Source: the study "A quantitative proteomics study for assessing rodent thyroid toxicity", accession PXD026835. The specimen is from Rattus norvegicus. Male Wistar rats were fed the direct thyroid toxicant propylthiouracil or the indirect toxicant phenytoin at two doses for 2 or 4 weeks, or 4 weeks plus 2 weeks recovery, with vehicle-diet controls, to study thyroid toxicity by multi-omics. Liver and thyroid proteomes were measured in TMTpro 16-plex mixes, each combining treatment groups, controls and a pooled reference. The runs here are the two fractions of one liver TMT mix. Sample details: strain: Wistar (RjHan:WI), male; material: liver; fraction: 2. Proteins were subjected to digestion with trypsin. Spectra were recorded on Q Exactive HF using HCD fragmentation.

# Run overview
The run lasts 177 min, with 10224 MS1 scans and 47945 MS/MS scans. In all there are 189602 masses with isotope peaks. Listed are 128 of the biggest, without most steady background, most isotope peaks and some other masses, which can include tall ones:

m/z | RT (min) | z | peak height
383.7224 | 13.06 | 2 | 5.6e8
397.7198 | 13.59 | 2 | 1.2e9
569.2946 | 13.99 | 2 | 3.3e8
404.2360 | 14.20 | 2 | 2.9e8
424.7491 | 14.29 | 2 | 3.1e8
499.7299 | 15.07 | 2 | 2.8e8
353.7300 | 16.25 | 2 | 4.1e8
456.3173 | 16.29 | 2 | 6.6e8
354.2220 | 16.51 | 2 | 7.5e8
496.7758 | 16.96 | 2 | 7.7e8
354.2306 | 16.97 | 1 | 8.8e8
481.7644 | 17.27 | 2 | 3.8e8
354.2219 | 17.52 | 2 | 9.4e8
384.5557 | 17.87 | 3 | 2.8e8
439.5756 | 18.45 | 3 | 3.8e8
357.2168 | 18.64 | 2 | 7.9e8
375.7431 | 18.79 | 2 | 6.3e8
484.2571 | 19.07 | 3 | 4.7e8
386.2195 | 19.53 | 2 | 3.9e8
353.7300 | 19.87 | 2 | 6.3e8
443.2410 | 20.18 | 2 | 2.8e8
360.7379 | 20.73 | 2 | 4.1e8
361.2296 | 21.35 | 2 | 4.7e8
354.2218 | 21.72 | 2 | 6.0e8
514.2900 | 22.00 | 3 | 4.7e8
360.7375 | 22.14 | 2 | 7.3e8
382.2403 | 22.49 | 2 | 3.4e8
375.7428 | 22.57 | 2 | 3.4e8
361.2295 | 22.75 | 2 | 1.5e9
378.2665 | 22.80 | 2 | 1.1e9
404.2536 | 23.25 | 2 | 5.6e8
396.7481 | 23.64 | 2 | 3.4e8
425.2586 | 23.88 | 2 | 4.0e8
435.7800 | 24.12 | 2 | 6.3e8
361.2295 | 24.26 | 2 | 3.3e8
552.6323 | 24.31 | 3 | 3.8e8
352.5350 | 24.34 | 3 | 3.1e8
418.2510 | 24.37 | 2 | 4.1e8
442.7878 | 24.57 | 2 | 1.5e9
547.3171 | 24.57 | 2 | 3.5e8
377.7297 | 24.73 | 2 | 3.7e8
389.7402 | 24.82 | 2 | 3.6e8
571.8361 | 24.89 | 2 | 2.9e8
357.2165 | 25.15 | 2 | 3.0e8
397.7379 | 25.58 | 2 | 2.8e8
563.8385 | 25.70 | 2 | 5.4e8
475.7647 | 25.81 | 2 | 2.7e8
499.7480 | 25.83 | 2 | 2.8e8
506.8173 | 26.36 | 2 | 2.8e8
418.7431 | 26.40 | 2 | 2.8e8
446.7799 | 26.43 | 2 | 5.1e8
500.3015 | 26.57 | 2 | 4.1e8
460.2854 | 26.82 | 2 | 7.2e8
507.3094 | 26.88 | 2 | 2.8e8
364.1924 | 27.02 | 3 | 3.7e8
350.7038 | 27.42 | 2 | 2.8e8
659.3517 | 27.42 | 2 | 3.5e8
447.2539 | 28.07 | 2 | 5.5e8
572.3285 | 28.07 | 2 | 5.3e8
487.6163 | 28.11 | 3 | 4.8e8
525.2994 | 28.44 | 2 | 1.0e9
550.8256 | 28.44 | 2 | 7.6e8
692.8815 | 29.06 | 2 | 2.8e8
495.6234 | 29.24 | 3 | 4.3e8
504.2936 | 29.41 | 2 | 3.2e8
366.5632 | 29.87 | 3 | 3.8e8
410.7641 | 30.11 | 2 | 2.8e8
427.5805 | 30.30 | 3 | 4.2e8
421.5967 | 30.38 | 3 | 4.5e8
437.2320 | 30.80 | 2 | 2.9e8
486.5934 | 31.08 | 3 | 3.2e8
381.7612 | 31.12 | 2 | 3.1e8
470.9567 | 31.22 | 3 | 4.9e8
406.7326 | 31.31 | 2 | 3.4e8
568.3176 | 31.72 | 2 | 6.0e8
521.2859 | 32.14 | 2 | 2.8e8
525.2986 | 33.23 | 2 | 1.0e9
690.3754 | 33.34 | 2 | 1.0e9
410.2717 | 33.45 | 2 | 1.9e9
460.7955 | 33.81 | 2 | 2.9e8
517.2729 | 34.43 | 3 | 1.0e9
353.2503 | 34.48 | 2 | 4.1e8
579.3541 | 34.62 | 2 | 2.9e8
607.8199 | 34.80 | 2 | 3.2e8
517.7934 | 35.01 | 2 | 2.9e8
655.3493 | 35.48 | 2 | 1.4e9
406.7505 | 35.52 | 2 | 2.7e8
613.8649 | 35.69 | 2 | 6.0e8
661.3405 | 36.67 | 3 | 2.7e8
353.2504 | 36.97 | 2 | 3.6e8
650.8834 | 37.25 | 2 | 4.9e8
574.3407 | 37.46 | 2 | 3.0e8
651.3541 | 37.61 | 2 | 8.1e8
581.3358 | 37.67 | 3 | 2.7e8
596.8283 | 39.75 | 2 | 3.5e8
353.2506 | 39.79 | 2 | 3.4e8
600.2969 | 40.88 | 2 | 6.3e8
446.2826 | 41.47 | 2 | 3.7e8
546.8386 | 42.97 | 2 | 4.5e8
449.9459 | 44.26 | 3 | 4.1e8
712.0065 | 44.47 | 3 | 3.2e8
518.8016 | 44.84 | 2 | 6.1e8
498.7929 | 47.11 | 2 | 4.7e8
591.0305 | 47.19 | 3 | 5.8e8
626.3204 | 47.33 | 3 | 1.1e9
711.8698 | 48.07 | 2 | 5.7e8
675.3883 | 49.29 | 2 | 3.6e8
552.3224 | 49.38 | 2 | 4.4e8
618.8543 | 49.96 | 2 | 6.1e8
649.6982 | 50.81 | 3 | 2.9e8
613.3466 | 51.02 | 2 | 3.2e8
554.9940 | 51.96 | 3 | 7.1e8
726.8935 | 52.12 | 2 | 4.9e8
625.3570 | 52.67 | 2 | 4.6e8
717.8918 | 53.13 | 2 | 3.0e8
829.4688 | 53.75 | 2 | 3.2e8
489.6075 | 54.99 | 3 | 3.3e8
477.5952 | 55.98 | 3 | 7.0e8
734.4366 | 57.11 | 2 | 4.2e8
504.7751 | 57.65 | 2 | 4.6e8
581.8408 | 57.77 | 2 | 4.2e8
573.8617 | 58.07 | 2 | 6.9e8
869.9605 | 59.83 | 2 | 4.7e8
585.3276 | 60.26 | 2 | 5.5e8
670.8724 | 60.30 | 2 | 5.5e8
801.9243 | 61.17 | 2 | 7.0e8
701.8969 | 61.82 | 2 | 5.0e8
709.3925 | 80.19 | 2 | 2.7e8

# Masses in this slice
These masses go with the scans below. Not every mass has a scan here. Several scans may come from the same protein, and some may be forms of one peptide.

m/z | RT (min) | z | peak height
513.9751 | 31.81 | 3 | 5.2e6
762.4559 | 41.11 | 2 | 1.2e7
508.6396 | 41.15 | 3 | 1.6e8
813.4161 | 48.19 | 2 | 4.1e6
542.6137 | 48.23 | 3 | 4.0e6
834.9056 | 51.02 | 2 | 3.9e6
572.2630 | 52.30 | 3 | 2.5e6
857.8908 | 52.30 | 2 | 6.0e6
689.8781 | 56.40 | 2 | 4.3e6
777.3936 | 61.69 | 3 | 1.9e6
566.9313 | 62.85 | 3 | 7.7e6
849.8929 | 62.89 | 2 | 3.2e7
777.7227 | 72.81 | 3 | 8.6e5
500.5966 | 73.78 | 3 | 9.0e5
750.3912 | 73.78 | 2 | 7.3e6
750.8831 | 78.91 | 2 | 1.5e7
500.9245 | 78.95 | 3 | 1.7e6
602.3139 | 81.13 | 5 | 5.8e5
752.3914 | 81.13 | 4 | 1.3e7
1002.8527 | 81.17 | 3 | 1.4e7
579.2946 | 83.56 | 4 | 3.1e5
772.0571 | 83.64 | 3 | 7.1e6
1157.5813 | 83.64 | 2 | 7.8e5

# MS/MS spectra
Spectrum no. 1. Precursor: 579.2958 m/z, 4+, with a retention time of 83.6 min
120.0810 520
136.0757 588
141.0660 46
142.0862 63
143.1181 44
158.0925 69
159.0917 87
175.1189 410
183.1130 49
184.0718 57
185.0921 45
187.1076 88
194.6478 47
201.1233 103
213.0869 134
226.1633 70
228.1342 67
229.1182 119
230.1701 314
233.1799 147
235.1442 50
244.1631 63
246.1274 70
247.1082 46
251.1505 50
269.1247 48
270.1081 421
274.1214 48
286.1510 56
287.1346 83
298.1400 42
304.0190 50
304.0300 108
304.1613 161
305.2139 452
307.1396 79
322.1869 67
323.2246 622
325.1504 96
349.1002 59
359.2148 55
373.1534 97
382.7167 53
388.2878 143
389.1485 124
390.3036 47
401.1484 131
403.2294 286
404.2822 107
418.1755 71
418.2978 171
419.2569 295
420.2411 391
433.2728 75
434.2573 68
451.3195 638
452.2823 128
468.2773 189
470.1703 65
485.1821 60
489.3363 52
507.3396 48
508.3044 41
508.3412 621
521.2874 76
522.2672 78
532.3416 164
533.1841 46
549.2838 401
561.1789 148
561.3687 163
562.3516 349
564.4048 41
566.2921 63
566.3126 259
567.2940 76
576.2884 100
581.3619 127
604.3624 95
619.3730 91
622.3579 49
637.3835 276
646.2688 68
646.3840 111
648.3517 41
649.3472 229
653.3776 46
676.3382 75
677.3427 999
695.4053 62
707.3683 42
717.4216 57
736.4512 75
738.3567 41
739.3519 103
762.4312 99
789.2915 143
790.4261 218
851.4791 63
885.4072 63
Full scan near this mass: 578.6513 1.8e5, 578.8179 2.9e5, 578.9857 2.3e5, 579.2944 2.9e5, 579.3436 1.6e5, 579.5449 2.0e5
Potential peptides:
- [TMTpro]-DEQIPDGMC[Carbamidomethyl]IDVEGK[TMTpro] 99%
Source protein: Regucalcin (Rgn, Q03336)
Peak assignments:
677.3427,b3+
451.3195,y1+
508.3412,y2+
305.2139,tag ion
270.1081,int PDG
549.2838,b2+
420.2411,b1+
637.3835,y3+
649.3472,a3+
790.4261,b4+
561.1789,int PDGMC[Carbamidomethyl]
401.1484,int PDGM
389.1485,int C[Carbamidomethyl]ID
762.4312,a4+
619.3730,y3-H2O+
521.2874,a2+
736.4512,y4+
226.1633,y1++
851.4791,y5+
349.1002,int GMC[Carbamidomethyl]

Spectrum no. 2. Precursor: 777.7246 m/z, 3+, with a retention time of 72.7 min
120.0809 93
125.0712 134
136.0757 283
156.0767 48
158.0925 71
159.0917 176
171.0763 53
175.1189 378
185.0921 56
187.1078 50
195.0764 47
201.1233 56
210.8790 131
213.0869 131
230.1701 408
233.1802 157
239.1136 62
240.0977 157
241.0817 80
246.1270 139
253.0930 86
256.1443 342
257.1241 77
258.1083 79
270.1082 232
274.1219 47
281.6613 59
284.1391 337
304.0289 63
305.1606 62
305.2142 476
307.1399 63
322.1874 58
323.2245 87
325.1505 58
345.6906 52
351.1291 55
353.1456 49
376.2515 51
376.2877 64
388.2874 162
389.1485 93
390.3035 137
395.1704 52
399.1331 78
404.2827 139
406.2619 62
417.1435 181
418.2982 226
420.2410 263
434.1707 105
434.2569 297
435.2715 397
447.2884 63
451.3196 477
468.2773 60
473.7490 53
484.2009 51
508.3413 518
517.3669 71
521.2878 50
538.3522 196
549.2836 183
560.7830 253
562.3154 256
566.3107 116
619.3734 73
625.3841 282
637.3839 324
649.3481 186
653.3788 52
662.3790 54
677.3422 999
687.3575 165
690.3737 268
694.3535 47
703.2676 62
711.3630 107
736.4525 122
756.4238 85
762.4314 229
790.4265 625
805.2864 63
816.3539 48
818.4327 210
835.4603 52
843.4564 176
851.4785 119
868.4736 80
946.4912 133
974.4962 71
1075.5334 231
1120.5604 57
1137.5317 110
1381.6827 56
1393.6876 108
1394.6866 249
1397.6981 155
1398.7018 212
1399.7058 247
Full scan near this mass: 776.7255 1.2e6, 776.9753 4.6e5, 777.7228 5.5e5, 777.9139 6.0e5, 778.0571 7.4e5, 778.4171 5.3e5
Potential peptides:
- [TMTpro]-DEQIPDGM[Oxidation]C[Carbamidomethyl]IDVEGK[TMTpro] selected as M+1 98%
Source protein: Regucalcin (Rgn, Q03336)
Peak assignments:
677.3422,b3+
790.4265,b4+
508.3413,y2+
451.3196,y1+
305.2142,tag ion
637.3839,y3+
420.2410,b1+
270.1082,int PDG
762.4314,a4+
649.3481,a3+
549.2836,b2+
417.1435,int PDGM[Oxidation]
736.4525,y4+
851.4785,y5+
389.1485,int C[Carbamidomethyl]ID
619.3734,y3-H2O+
521.2878,a2+

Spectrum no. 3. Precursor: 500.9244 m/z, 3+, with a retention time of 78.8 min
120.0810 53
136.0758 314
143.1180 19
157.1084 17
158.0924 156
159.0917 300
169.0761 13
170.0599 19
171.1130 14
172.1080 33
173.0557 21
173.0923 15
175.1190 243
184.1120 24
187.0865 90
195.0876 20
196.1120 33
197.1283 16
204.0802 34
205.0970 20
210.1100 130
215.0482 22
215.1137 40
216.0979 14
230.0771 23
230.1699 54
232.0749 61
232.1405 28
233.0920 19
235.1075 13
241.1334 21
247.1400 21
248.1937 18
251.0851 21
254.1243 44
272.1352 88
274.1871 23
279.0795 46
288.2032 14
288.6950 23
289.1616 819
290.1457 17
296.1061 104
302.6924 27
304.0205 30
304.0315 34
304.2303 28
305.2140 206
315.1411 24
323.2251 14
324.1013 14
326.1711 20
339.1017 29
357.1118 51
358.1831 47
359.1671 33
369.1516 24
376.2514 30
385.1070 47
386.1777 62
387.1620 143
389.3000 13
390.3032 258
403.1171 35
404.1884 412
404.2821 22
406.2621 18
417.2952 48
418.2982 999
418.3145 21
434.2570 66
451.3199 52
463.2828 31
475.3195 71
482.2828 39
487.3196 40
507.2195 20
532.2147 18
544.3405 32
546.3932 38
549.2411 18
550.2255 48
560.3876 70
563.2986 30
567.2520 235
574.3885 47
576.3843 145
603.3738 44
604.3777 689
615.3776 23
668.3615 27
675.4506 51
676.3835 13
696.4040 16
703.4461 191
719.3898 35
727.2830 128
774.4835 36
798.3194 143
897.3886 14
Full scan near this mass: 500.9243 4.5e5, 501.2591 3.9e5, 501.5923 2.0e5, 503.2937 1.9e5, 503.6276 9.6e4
Potential peptides:
- [TMTpro]-LWVAC[Carbamidomethyl]YN[Deamidated]GGR 99%
Source protein: Regucalcin (Rgn, Q03336)
Peak assignments:
418.2982,b1+
289.1616,y3+
604.3777,b2+
404.1884,y4+
136.0758,Y immonium
159.0917,W immonium
390.3032,a1+
175.1190,y1+
567.2520,y5+
305.2140,tag ion
703.4461,b3+
158.0924,y1-NH3+
576.3843,a2+
387.1620,y4-NH3+
798.3194,y7+
727.2830,y6+
296.1061,int C[Carbamidomethyl]Y-CO
272.1352,y3-NH3+
386.1777,y4-H2O+
232.0749,int AC[Carbamidomethyl]
675.4506,a3+
550.2255,y5-NH3+
215.1137,y2-NH3+
774.4835,b4+
204.0802,int AC[Carbamidomethyl]-CO
232.1405,y2+
230.0771,int N[Deamidated]GG
173.0557,int N[Deamidated]G
143.1180,int VA-CO
157.1084,y1-H2O+
324.1013,int C[Carbamidomethyl]Y
171.1130,int VA
897.3886,y8+

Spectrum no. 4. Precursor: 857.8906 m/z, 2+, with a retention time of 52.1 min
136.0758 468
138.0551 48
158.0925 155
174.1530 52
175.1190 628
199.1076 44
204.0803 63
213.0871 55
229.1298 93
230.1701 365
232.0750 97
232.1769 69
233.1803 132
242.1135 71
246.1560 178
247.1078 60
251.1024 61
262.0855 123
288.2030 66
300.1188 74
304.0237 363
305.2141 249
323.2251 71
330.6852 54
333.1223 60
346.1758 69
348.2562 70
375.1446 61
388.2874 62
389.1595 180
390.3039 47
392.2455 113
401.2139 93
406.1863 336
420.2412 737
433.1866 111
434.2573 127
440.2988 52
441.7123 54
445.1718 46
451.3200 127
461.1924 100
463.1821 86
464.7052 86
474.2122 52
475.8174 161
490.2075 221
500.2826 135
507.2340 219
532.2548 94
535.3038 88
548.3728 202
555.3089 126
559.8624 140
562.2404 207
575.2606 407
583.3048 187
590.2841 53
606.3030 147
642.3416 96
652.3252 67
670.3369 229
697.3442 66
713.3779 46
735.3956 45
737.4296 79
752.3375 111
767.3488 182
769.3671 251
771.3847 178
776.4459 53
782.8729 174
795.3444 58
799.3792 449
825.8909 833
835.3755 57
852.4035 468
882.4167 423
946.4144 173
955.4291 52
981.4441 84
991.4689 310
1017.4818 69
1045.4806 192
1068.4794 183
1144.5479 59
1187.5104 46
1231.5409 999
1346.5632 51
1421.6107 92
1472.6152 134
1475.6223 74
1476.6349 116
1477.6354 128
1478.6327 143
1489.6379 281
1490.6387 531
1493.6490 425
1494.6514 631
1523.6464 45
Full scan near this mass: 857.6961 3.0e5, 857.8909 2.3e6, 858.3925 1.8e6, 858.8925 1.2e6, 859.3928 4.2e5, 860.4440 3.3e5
Potential peptides:
- [TMTpro]-DYSEM[Oxidation]YVTC[Carbamidomethyl]AR 99%
Source protein: Regucalcin (Rgn, Q03336)
Peak assignments:
1231.5409,y10-CH4SO+
825.8909,precursor-CH4SO++
420.2412,b1+
175.1190,y1+
136.0758,Y immonium
852.4035,y7-CH4SO+
799.3792,b4+
882.4167,b5-CH4SO+
406.1863,y3+
769.3671,y6+
305.2141,tag ion
670.3369,b3+
490.2075,y4-NH3+
507.2340,y4+
1045.4806,b6-CH4SO+
583.3048,b2+
1068.4794,y9-CH4SO+
389.1595,y3-NH3+
246.1560,y2+
771.3847,a4+
946.4144,b5+
158.0925,y1-NH3+
606.3030,y5+
555.3089,a2+
392.2455,a1+
752.3375,y6-NH3+
642.3416,a3+
229.1298,y2-NH3+
981.4441,y8-CH4SO+
652.3252,b3-H2O+
333.1223,int TC[Carbamidomethyl]A
1144.5479,b7-CH4SO+

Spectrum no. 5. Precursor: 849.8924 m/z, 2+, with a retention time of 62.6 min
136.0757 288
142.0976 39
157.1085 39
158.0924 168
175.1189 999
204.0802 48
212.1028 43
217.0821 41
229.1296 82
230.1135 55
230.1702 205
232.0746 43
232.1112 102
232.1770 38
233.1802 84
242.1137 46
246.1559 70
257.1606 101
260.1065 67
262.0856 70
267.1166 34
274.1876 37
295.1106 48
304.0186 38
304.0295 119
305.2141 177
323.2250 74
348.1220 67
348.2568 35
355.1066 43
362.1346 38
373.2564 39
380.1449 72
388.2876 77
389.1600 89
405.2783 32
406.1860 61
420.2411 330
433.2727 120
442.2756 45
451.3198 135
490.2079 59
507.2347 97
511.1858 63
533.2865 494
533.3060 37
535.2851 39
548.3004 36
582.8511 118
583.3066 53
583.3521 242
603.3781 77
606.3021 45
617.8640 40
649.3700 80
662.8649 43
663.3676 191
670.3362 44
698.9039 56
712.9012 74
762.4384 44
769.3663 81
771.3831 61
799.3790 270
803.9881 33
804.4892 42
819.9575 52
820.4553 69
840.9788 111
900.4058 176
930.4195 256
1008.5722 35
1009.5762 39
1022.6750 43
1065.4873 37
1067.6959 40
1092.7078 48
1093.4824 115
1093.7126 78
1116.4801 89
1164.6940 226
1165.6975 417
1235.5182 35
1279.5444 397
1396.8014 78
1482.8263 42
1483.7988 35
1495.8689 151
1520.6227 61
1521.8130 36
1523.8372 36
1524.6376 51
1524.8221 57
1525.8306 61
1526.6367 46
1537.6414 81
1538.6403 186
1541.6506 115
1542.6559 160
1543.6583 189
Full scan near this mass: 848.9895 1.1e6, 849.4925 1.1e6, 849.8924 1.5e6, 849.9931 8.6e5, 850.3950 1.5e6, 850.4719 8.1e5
Relative to scan 4, this peptide measures about 16.00 Da lighter. Recurring here: that scan's b3+, b4+, y1+, y2+, y3+, y4+, y5+ and y6+. Shifted by that mass: scan 4's b5+ to 930.4195.
Potential peptides:
- [TMTpro]-DYSEMYVTC[Carbamidomethyl]AR 99%
Source protein: Regucalcin (Rgn, Q03336)
Peak assignments:
175.1189,y1+
1279.5444,y10+
420.2411,b1+
136.0757,Y immonium
799.3790,b4+
930.4195,b5+
305.2141,tag ion
900.4058,y7+
158.0924,y1-NH3+
1093.4824,b6+
507.2347,y4+
1116.4801,y9+
389.1600,y3-NH3+
229.1296,y2-NH3+
769.3663,y6+
380.1449,int YSE
246.1559,y2+
348.1220,int SEM
511.1858,int YSEM
406.1860,y3+
771.3831,a4+
490.2079,y4-NH3+
583.3066,b2+
606.3021,y5+
670.3362,b3+
157.1085,y1-H2O+
362.1346,int YSE-H2O
1065.4873,a6+

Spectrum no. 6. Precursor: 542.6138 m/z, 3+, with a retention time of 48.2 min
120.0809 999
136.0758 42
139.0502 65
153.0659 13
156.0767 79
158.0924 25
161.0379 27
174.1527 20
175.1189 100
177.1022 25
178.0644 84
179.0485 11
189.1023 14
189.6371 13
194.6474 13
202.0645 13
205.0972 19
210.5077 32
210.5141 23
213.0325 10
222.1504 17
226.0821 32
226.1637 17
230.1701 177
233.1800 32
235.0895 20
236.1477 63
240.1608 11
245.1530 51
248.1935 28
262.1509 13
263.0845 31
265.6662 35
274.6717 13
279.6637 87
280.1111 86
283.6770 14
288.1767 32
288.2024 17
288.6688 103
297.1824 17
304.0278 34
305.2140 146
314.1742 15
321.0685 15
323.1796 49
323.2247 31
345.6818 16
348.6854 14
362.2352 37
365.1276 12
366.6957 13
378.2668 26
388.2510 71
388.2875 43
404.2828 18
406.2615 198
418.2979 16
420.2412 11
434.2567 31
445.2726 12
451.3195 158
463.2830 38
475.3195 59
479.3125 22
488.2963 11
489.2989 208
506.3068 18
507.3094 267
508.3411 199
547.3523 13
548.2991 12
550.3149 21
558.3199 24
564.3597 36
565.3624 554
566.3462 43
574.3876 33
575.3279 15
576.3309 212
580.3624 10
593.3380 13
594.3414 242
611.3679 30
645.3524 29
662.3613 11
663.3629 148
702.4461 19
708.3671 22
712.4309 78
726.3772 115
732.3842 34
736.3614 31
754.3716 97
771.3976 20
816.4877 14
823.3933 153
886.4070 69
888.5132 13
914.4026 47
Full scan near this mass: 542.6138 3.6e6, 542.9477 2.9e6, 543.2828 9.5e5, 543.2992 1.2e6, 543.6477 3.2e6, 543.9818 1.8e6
Potential peptides:
- [TMTpro]-TTSC[Carbamidomethyl]C[Carbamidomethyl]FGGK[TMTpro] 99%
Source protein: Regucalcin (Rgn, Q03336)
Peak assignments:
120.0809,F immonium
565.3624,y3+
507.3094,b2+
594.3414,b3+
576.3309,b3-H2O+
489.2989,b2-H2O+
508.3411,y2+
406.2615,b1+
451.3195,y1+
305.2140,tag ion
726.3772,a4+
754.3716,b4+
712.4309,y4+
886.4070,a5+
914.4026,b5+
566.3462,a3+
736.3614,b4-H2O+
378.2668,a1+
177.1022,int FG-CO
479.3125,a2+
205.0972,int FG
226.1637,y1++
321.0685,int C[Carbamidomethyl]C[Carbamidomethyl]
274.6717,y3-NH3++
547.3523,y3-H2O+
365.1276,int C[Carbamidomethyl]FG

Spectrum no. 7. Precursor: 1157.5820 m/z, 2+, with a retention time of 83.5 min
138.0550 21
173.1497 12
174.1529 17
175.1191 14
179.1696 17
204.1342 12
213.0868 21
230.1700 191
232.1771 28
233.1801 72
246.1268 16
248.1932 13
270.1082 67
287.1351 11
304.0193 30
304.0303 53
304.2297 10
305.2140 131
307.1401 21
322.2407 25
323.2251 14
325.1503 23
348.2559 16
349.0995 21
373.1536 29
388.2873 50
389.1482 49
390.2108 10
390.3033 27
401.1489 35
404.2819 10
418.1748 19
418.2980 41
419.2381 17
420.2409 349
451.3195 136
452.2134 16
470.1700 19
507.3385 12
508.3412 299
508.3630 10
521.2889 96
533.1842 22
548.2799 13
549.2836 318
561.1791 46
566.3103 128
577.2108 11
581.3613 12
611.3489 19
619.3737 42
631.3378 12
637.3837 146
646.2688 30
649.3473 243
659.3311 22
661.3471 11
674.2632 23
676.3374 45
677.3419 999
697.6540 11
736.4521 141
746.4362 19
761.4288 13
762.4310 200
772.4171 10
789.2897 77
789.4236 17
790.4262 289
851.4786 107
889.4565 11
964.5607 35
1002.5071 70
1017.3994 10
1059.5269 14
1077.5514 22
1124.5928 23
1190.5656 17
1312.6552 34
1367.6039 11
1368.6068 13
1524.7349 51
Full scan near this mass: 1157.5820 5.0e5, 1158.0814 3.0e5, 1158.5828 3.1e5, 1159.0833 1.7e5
The same neutral mass as scan 1, in a different charge state and at about the same time. Recurring here: that scan's b2+, b3+, b4+, y1+, y2+, y3+, y4+ and y5+.
Potential peptides:
- [TMTpro]-DEQIPDGMC[Carbamidomethyl]IDVEGK[TMTpro] 99%
Source protein: Regucalcin (Rgn, Q03336)
Peak assignments:
677.3419,b3+
420.2409,b1+
549.2836,b2+
508.3412,y2+
790.4262,b4+
649.3473,a3+
762.4310,a4+
637.3837,y3+
736.4521,y4+
451.3195,y1+
305.2140,tag ion
851.4786,y5+
521.2889,a2+
1002.5071,b6+
270.1082,int PDG
1524.7349,y11+
389.1482,int C[Carbamidomethyl]ID
561.1791,int PDGMC[Carbamidomethyl]
619.3737,y3-H2O+
964.5607,y6+
401.1489,int PDGM
1312.6552,y9+
1124.5928,y7+
674.2632,int PDGMC[Carbamidomethyl]I
659.3311,b3-H2O+
349.0995,int GMC[Carbamidomethyl]
213.0868,int PD
1190.5656,b8+
1059.5269,b7+
772.4171,b4-H2O+

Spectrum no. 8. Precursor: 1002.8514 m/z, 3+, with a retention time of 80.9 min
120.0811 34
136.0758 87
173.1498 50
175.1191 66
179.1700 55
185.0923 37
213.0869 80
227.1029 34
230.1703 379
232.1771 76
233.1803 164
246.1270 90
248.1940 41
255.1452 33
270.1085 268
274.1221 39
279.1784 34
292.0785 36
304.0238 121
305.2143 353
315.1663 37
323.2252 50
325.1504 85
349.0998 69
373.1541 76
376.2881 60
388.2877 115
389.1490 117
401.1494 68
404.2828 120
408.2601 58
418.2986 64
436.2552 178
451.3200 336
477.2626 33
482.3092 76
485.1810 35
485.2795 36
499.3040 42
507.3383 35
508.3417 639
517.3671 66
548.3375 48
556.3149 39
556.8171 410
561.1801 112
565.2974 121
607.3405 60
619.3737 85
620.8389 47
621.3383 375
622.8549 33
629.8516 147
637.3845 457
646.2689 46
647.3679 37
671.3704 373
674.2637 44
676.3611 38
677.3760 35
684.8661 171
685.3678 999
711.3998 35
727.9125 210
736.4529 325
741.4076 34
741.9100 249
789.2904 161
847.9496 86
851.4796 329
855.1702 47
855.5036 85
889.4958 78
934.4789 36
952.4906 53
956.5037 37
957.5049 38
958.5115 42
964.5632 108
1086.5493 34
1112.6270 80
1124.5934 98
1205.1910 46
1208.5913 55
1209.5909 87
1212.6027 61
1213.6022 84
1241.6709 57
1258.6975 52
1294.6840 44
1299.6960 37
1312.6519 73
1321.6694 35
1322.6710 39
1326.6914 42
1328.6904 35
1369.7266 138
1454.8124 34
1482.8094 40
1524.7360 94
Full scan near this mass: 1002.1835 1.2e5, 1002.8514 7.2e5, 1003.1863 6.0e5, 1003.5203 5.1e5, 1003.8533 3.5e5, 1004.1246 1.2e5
Relative to scan 1, this peptide measures about 692.38 Da heavier. The peaks in common include that scan's y1+, y2+, y3+, y4+ and y5+. Moved by the same mass: scan 1's b1+ to 1112.6270 (b4+ here), b2+ to 1241.6709 (b5+ here), b3+ to 1369.7266 (b6+ here), b4+ to 1482.8094 (b7+ here).
Potential peptides:
- [TMTpro]-MEK[TMTpro]DEQIPDGMC[Carbamidomethyl]IDVEGK[TMTpro] 99%
Source protein: Regucalcin (Rgn, Q03336)
Peak assignments:
685.3678,b6++
508.3417,y2+
637.3845,y3+
556.8171,b4++
621.3383,b5++
305.2143,tag ion
451.3200,y1+
851.4796,y5+
736.4529,y4+
270.1085,int PDG
741.9100,b7++
436.2552,b1+
1369.7266,b6+
565.2974,b2+
389.1490,int C[Carbamidomethyl]ID
561.1801,int PDGMC[Carbamidomethyl]
964.5632,y6+
1124.5934,y7+
1524.7360,y11+
246.1270,int C[Carbamidomethyl]I-CO
847.9496,b9++
619.3737,y3-H2O+
213.0869,int PD
1112.6270,b4+
1312.6519,y9+
349.0998,int GMC[Carbamidomethyl]
401.1494,int PDGM
408.2601,a1+
1241.6709,b5+
548.3375,int K[TMTpro]D
674.2637,int PDGMC[Carbamidomethyl]I
499.3040,b3++
1482.8094,b7+
274.1221,int C[Carbamidomethyl]I
676.3611,b6-H2O++
185.0923,int PD-CO
292.0785,int MC[Carbamidomethyl]
677.3760,int EK[TMTpro]D
1454.8124,a7+

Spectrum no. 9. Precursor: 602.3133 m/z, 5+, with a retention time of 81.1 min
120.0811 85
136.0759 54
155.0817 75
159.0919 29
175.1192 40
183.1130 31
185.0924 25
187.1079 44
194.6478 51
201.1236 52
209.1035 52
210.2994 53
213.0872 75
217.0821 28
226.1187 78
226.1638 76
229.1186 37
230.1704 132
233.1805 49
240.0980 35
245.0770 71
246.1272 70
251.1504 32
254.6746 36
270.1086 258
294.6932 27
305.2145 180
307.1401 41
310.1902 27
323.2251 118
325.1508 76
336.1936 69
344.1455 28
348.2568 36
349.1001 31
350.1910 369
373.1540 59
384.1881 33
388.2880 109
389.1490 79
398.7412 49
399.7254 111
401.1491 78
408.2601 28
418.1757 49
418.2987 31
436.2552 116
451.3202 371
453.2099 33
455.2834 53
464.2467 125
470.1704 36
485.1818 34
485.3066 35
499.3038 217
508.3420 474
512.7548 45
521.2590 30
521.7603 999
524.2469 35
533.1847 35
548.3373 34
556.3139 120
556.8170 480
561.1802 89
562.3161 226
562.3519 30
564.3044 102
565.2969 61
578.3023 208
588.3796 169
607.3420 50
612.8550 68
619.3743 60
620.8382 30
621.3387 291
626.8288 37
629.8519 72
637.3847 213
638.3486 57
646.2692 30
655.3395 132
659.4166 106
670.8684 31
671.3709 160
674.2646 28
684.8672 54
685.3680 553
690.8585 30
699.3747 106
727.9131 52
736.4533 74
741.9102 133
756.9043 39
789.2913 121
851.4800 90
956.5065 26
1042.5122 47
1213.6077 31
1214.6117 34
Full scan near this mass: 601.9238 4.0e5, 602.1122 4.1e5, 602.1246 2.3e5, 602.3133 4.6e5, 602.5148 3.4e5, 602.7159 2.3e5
Potential peptides:
- [TMTpro]-MEK[TMTpro]DEQIPDGMC[Carbamidomethyl]IDVEGK[TMTpro] selected as M+1 99%
Source protein: Regucalcin (Rgn, Q03336)
Peak assignments:
685.3680,b6++
556.8170,b4++
508.3420,y2+
451.3202,y1+
621.3387,b5++
270.1086,int PDG
499.3038,b3++
637.3847,y3+
305.2145,tag ion
741.9102,b7++
436.2552,b1+
851.4800,y5+
561.1802,int PDGMC[Carbamidomethyl]
389.1490,int C[Carbamidomethyl]ID
401.1491,int PDGM
226.1638,y1++
736.4533,y4+
565.2969,b2+
619.3743,y3-H2O+
254.6746,y2++
349.1001,int GMC[Carbamidomethyl]
344.1455,int DVE
408.2601,a1+
674.2646,int PDGMC[Carbamidomethyl]I
310.1902,y3-H2O++

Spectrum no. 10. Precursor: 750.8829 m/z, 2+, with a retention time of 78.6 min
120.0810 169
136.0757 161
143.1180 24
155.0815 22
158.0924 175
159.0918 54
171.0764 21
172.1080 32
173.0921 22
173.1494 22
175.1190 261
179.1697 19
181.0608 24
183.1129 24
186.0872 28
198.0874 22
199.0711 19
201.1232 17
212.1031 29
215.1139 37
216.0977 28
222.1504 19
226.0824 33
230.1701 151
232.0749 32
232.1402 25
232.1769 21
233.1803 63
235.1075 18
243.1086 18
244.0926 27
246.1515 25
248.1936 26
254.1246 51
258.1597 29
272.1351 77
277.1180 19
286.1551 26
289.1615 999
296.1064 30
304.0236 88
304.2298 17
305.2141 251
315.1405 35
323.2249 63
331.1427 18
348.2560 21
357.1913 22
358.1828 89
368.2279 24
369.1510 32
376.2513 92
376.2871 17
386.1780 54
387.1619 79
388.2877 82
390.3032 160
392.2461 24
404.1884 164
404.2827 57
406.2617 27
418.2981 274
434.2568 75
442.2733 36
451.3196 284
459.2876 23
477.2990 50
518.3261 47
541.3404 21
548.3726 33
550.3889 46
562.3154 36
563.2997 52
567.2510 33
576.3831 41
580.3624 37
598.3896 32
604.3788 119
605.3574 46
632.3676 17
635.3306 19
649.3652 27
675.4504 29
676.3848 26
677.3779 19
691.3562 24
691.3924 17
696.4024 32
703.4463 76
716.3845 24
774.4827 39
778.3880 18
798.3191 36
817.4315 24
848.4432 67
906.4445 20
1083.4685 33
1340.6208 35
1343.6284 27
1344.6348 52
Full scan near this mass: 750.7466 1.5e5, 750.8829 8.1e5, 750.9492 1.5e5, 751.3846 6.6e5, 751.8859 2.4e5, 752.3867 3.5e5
The same neutral mass as scan 3, at another charge and at about the same time. The peaks in common include scan 3's b3+, b4+, y1+, y2+, y3+, y4+, y5+ and y7+.
Potential peptides:
- [TMTpro]-LWVAC[Carbamidomethyl]YN[Deamidated]GGR 99%
Source protein: Regucalcin (Rgn, Q03336)
Peak assignments:
289.1615,y3+
418.2981,b1+
175.1190,y1+
305.2141,tag ion
158.0924,y1-NH3+
404.1884,y4+
136.0757,Y immonium
390.3032,a1+
604.3788,b2+
387.1619,y4-NH3+
272.1351,y3-NH3+
703.4463,b3+
159.0918,W immonium
386.1780,y4-H2O+
576.3831,a2+
774.4827,b4+
215.1139,y2-NH3+
798.3191,y7+
567.2510,y5+
1083.4685,y9+
232.0749,int AC[Carbamidomethyl]
675.4504,a3+
258.1597,int WV-CO
286.1551,int WV
232.1402,y2+
357.1913,int WVA
331.1427,int VAC[Carbamidomethyl]

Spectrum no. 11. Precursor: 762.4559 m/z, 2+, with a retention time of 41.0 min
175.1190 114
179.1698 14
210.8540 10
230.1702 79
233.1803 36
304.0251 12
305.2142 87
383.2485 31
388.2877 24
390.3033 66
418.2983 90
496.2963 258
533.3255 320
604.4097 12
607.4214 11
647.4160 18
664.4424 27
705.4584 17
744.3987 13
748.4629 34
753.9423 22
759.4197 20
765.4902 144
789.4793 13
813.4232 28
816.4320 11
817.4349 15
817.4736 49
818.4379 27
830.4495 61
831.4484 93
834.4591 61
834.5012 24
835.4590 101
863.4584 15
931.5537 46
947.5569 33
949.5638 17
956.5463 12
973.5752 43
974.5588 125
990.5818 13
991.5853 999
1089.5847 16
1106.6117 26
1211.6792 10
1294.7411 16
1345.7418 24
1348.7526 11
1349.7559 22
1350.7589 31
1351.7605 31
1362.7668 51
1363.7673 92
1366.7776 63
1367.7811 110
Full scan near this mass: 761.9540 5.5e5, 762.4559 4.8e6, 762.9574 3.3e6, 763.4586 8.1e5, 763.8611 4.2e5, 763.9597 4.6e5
Potential peptides:
- [TMTpro]-LDPETGK[TMTpro]R 99%
Source protein: Regucalcin (Rgn, Q03336)
Peak assignments:
991.5853,y6+
533.3255,b2+
496.2963,y6++
765.4902,y4+
974.5588,y6-NH3+
175.1190,y1+
418.2983,b1+
305.2142,tag ion
390.3033,a1+
817.4736,int PETGK[TMTpro]
973.5752,y6-H2O+
748.4629,y4-NH3+
383.2485,y4++
664.4424,y3+
1106.6117,y7+
753.9423,precursor-NH3++
759.4197,b4+
647.4160,y3-NH3+
1089.5847,y7-NH3+
607.4214,y2+

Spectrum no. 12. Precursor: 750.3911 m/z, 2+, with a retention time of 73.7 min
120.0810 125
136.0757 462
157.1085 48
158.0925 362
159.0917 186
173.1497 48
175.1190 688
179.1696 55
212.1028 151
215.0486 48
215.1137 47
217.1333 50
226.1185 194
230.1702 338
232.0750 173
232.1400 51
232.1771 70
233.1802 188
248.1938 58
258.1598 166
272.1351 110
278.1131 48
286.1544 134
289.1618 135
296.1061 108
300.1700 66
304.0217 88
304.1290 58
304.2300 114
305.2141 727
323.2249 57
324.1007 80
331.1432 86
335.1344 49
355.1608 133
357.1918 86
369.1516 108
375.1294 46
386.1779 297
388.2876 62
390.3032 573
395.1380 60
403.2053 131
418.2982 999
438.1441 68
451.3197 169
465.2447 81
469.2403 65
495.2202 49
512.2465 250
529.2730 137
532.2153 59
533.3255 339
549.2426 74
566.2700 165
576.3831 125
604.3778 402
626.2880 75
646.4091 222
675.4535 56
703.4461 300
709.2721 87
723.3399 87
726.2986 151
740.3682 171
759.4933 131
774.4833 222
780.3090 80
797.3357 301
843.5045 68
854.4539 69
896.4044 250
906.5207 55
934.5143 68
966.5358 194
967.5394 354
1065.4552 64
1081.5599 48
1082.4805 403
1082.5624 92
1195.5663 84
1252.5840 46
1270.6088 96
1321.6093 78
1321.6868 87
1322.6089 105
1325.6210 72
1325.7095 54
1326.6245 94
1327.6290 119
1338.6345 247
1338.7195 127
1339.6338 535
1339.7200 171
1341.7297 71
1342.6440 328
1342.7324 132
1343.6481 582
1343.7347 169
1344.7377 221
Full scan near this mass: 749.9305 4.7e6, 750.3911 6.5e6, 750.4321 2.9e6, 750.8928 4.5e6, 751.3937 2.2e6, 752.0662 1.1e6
Compared with scan 10, the neutral mass is about 0.98 Da lighter. The peaks in common include scan 10's b1+, b2+, b3+, b4+, y1+, y2+ and y3+. Moved by the same mass: scan 10's y4+ to 403.2053, y5+ to 566.2700, y7+ to 797.3357, y9+ to 1082.4805.
Potential peptides:
- [TMTpro]-LWVAC[Carbamidomethyl]YNGGR 99%
Source protein: Regucalcin (Rgn, Q03336)
Peak assignments:
418.2982,b1+
305.2141,tag ion
175.1190,y1+
390.3032,a1+
136.0757,Y immonium
1082.4805,y9+
604.3778,b2+
158.0925,y1-NH3+
797.3357,y7+
703.4461,b3+
386.1779,y4-NH3+
896.4044,y8+
774.4833,b4+
159.0917,W immonium
232.0750,int AC[Carbamidomethyl]
258.1598,int WV-CO
566.2700,y5+
726.2986,y6+
289.1618,y3+
286.1544,int WV
403.2053,y4+
576.3831,a2+
272.1351,y3-NH3+
296.1061,int C[Carbamidomethyl]Y-CO
709.2721,y6-NH3+
357.1918,int WVA
331.1432,int VAC[Carbamidomethyl]
780.3090,y7-NH3+
324.1007,int C[Carbamidomethyl]Y
549.2426,y5-NH3+
934.5143,b5+
438.1441,int C[Carbamidomethyl]YN
1065.4552,y9-NH3+
395.1380,int AC[Carbamidomethyl]Y
675.4535,a3+
906.5207,a5+
232.1400,y2+
335.1344,int YNG
157.1085,y1-H2O+
278.1131,int YN
215.1137,y2-NH3+
Probably co-isolated: [TMTpro]-IDIIPNPQER/2 at m/z 749.93, with y4+ 529.2730, b2+ 533.3255, b3+ 646.4091, y6+ 740.3682, b4+ 759.4933, y8+ 966.5358, y9+ 1081.5599

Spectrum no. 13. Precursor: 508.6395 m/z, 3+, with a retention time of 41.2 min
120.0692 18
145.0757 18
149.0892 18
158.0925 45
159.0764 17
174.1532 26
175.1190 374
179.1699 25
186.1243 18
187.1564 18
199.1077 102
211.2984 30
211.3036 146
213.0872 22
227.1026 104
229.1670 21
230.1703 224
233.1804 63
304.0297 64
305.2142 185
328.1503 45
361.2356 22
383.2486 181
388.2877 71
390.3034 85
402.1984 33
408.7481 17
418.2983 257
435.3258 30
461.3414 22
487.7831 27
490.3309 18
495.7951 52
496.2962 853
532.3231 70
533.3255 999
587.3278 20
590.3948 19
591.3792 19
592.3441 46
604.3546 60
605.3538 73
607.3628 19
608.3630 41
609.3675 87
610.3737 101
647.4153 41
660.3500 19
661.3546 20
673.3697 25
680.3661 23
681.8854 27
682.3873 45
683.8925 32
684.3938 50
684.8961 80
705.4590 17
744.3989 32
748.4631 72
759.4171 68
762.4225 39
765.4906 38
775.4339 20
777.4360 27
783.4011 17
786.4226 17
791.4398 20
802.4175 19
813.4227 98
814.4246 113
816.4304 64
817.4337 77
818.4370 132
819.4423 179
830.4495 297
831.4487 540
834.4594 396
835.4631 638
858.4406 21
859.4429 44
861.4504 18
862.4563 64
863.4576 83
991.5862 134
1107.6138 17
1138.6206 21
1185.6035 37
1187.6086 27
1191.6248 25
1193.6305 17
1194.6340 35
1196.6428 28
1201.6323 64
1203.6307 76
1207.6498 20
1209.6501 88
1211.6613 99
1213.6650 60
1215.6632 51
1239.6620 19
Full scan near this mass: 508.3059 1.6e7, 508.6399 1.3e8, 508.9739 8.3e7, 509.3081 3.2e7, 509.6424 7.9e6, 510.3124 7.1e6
Same neutral mass as scan 11, at another charge and at about the same time. Shared peaks include scan 11's b1+, b2+, b4+, y1+, y4+, y4++, y6+ and y6++.
Potential peptides:
- [TMTpro]-LDPETGK[TMTpro]R 75%
- none of these 25%
Source protein: Regucalcin (Rgn, Q03336), if the peptide is right
Peak assignments:
533.3255,b2+
496.2962,y6++
175.1190,y1+
418.2983,b1+
305.2142,tag ion
383.2486,y4++
991.5862,y6+
390.3034,a1+
748.4631,y4-NH3+
759.4171,b4+
328.1503,int PET
158.0925,y1-NH3+
647.4153,y3-NH3+
765.4906,y4+
487.7831,y6-NH3++
591.3792,int TGK[TMTpro]
590.3948,y2-NH3+

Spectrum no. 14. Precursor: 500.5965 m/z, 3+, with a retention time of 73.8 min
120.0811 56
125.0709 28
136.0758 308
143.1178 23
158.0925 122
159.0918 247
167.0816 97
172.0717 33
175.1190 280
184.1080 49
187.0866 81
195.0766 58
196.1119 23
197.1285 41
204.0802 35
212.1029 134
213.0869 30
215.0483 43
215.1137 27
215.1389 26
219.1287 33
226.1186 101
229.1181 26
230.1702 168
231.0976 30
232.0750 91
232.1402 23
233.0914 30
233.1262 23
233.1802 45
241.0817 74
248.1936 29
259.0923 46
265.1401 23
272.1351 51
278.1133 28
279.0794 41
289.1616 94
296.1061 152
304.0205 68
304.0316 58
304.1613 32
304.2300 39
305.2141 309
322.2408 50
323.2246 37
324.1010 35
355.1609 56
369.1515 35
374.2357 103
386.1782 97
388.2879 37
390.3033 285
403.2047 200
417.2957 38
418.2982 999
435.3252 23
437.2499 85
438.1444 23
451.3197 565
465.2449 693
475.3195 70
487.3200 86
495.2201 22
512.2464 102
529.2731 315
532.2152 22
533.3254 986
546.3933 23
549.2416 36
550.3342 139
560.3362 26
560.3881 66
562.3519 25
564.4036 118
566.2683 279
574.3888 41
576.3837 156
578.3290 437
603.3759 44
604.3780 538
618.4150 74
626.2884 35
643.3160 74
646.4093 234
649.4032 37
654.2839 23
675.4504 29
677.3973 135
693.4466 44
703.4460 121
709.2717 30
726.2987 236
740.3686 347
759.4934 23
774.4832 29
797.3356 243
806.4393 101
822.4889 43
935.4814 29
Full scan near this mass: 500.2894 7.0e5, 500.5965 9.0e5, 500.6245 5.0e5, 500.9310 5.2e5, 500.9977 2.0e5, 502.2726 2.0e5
Same neutral mass as scan 12, at another charge and at about the same time. The peaks in common include scan 12's b4+, y1+, y2+, y3+, y4+, y5+, y6+ and y7+.
Potential peptides:
- [TMTpro]-LWVAC[Carbamidomethyl]YNGGR 99%
Source protein: Regucalcin (Rgn, Q03336)
Peak assignments:
418.2982,b1+
604.3780,b2+
305.2141,tag ion
136.0758,Y immonium
390.3033,a1+
175.1190,y1+
566.2683,y5+
159.0918,W immonium
797.3356,y7+
726.2987,y6+
403.2047,y4+
576.3837,a2+
158.0925,y1-NH3+
703.4460,b3+
386.1782,y4-NH3+
289.1616,y3+
272.1351,y3-NH3+
549.2416,y5-NH3+
709.2717,y6-NH3+
675.4504,a3+
774.4832,b4+
215.1137,y2-NH3+
232.1402,y2+
438.1444,int C[Carbamidomethyl]YN
Probably co-isolated: [TMTpro]-C[Carbamidomethyl]LVEELK[TMTpro]/3 at m/z 500.30, with y1+ 451.3197, y2+ 564.4036, b2+ 578.3290, b3+ 677.3973, y3+ 693.4466, b4+ 806.4393, y4+ 822.4889, b5+ 935.4814

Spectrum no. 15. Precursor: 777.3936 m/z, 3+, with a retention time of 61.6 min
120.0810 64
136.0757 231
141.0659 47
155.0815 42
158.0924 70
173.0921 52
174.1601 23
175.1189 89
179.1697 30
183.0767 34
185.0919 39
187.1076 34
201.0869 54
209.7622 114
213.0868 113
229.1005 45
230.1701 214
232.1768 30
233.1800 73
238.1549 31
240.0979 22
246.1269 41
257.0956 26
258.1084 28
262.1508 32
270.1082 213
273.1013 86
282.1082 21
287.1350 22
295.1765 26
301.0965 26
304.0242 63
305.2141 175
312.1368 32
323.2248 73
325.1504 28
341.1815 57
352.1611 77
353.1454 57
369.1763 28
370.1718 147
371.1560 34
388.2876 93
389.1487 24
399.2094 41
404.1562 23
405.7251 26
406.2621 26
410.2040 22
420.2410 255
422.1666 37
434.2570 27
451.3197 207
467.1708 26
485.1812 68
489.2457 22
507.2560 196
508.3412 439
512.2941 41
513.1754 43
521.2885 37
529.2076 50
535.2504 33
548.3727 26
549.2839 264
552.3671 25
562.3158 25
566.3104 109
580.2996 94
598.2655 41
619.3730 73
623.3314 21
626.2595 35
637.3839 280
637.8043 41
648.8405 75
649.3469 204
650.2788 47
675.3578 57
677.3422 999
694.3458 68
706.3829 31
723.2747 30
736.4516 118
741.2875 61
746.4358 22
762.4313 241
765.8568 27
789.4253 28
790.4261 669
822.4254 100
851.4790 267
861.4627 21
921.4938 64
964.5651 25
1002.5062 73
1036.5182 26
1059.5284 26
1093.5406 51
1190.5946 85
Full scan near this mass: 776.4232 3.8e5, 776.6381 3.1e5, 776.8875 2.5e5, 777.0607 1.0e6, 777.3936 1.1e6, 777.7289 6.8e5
Compared with scan 1, the neutral mass is about 16.00 Da heavier. The peaks in common include scan 1's b2+, b3+, b4+, y1+, y2+, y3+, y4+ and y5+.
Potential peptides:
- [TMTpro]-DEQIPDGM[Oxidation]C[Carbamidomethyl]IDVEGK[TMTpro] 90%
Source protein: Regucalcin (Rgn, Q03336)
Peak assignments:
677.3422,b3+
790.4261,b4+
508.3412,y2+
637.3839,y3+
851.4790,y5+
549.2839,b2+
420.2410,b1+
762.4313,a4+
270.1082,int PDG
451.3197,y1+
649.3469,a3+
305.2141,tag ion
736.4516,y4+
213.0868,int PD
1002.5062,b6+
619.3730,y3-H2O+
185.0919,int PD-CO
521.2885,a2+
258.1084,int EQ
1059.5284,b7+
964.5651,y6+
389.1487,int C[Carbamidomethyl]ID
240.0979,int EQ-H2O

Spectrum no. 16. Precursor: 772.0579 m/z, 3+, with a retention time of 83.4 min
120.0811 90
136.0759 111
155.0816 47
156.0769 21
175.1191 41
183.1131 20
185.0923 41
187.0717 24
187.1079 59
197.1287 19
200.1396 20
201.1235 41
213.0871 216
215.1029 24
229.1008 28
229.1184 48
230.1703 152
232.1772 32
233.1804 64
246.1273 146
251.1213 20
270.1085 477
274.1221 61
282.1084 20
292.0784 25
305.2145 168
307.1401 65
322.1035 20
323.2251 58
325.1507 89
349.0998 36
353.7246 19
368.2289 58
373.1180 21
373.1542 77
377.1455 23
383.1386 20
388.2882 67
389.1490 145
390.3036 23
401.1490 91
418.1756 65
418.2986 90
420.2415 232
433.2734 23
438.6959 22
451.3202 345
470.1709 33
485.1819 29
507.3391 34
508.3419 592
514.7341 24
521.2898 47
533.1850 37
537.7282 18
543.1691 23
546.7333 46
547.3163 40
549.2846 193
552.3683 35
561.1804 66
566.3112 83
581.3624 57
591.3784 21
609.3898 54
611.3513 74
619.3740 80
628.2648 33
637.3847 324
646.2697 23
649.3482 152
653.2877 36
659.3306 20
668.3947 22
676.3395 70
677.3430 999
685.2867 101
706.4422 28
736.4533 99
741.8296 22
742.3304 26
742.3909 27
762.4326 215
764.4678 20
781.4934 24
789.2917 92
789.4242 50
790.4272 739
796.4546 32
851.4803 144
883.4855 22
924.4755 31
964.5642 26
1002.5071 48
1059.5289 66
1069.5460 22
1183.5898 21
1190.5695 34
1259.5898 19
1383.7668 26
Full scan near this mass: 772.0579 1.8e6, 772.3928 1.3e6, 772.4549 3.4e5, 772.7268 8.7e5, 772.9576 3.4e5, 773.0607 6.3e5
The same neutral mass as scan 1, in a different charge state and at about the same time. The peaks in common include that scan's b2+, b3+, b4+, y1+, y2+, y3+, y4+ and y5+.
Potential peptides:
- [TMTpro]-DEQIPDGMC[Carbamidomethyl]IDVEGK[TMTpro] 99%
Source protein: Regucalcin (Rgn, Q03336)
Peak assignments:
677.3430,b3+
790.4272,b4+
508.3419,y2+
270.1085,int PDG
451.3202,y1+
637.3847,y3+
420.2415,b1+
213.0871,int PD
762.4326,a4+
549.2846,b2+
305.2145,tag ion
649.3482,a3+
246.1273,int C[Carbamidomethyl]I-CO
389.1490,int C[Carbamidomethyl]ID
851.4803,y5+
736.4533,y4+
401.1490,int PDGM
619.3740,y3-H2O+
561.1804,int PDGMC[Carbamidomethyl]
1059.5289,b7+
274.1221,int C[Carbamidomethyl]I
187.1079,int DV-CO
1002.5071,b6+
229.1184,int ID
521.2898,a2+
185.0923,int PD-CO
201.1235,int ID-CO
349.0998,int GMC[Carbamidomethyl]
1190.5695,b8+
964.5642,y6+
292.0784,int MC[Carbamidomethyl]
215.1029,int DV
187.0717,int EG
659.3306,b3-H2O+

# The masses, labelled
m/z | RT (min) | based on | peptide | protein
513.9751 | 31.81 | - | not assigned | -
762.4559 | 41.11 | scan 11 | [TMTpro]-LDPETGK[TMTpro]R | Rgn
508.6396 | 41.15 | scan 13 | [TMTpro]-LDPETGK[TMTpro]R (uncertain) | Rgn, if the peptide is right
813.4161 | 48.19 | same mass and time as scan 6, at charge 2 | [TMTpro]-TTSC[Carbamidomethyl]C[Carbamidomethyl]FGGK[TMTpro] | Rgn
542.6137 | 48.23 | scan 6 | [TMTpro]-TTSC[Carbamidomethyl]C[Carbamidomethyl]FGGK[TMTpro] | Rgn
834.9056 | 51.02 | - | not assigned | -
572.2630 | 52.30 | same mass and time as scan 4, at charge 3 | [TMTpro]-DYSEM[Oxidation]YVTC[Carbamidomethyl]AR | Rgn
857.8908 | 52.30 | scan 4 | [TMTpro]-DYSEM[Oxidation]YVTC[Carbamidomethyl]AR | Rgn
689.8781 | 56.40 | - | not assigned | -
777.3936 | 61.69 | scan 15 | [TMTpro]-DEQIPDGM[Oxidation]C[Carbamidomethyl]IDVEGK[TMTpro] | Rgn
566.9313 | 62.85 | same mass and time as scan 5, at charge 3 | [TMTpro]-DYSEMYVTC[Carbamidomethyl]AR | Rgn
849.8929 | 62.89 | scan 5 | [TMTpro]-DYSEMYVTC[Carbamidomethyl]AR | Rgn
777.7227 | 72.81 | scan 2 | [TMTpro]-DEQIPDGM[Oxidation]C[Carbamidomethyl]IDVEGK[TMTpro] selected as M+1 | Rgn
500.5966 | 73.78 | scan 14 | [TMTpro]-LWVAC[Carbamidomethyl]YNGGR | Rgn
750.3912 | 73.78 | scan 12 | [TMTpro]-LWVAC[Carbamidomethyl]YNGGR | Rgn
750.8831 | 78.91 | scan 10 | [TMTpro]-LWVAC[Carbamidomethyl]YN[Deamidated]GGR | Rgn
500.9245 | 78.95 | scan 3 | [TMTpro]-LWVAC[Carbamidomethyl]YN[Deamidated]GGR | Rgn
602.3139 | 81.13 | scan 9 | [TMTpro]-MEK[TMTpro]DEQIPDGMC[Carbamidomethyl]IDVEGK[TMTpro] selected as M+1 | Rgn
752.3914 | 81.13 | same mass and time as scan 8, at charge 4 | [TMTpro]-MEK[TMTpro]DEQIPDGMC[Carbamidomethyl]IDVEGK[TMTpro] | Rgn
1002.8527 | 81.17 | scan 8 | [TMTpro]-MEK[TMTpro]DEQIPDGMC[Carbamidomethyl]IDVEGK[TMTpro] | Rgn
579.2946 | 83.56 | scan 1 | [TMTpro]-DEQIPDGMC[Carbamidomethyl]IDVEGK[TMTpro] | Rgn
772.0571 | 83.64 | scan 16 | [TMTpro]-DEQIPDGMC[Carbamidomethyl]IDVEGK[TMTpro] | Rgn
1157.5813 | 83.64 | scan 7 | [TMTpro]-DEQIPDGMC[Carbamidomethyl]IDVEGK[TMTpro] | Rgn

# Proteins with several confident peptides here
- Scans 1, 2, 3, 4, 5, 6, 7, 8, 9, 10, 11, 12, 14, 15 and 16: 6 peptides of Regucalcin (Rgn, Q03336). These scans cover residues 196-223, 227-234 and 245-264 of its 299 residues. Scan 13 may belong here too.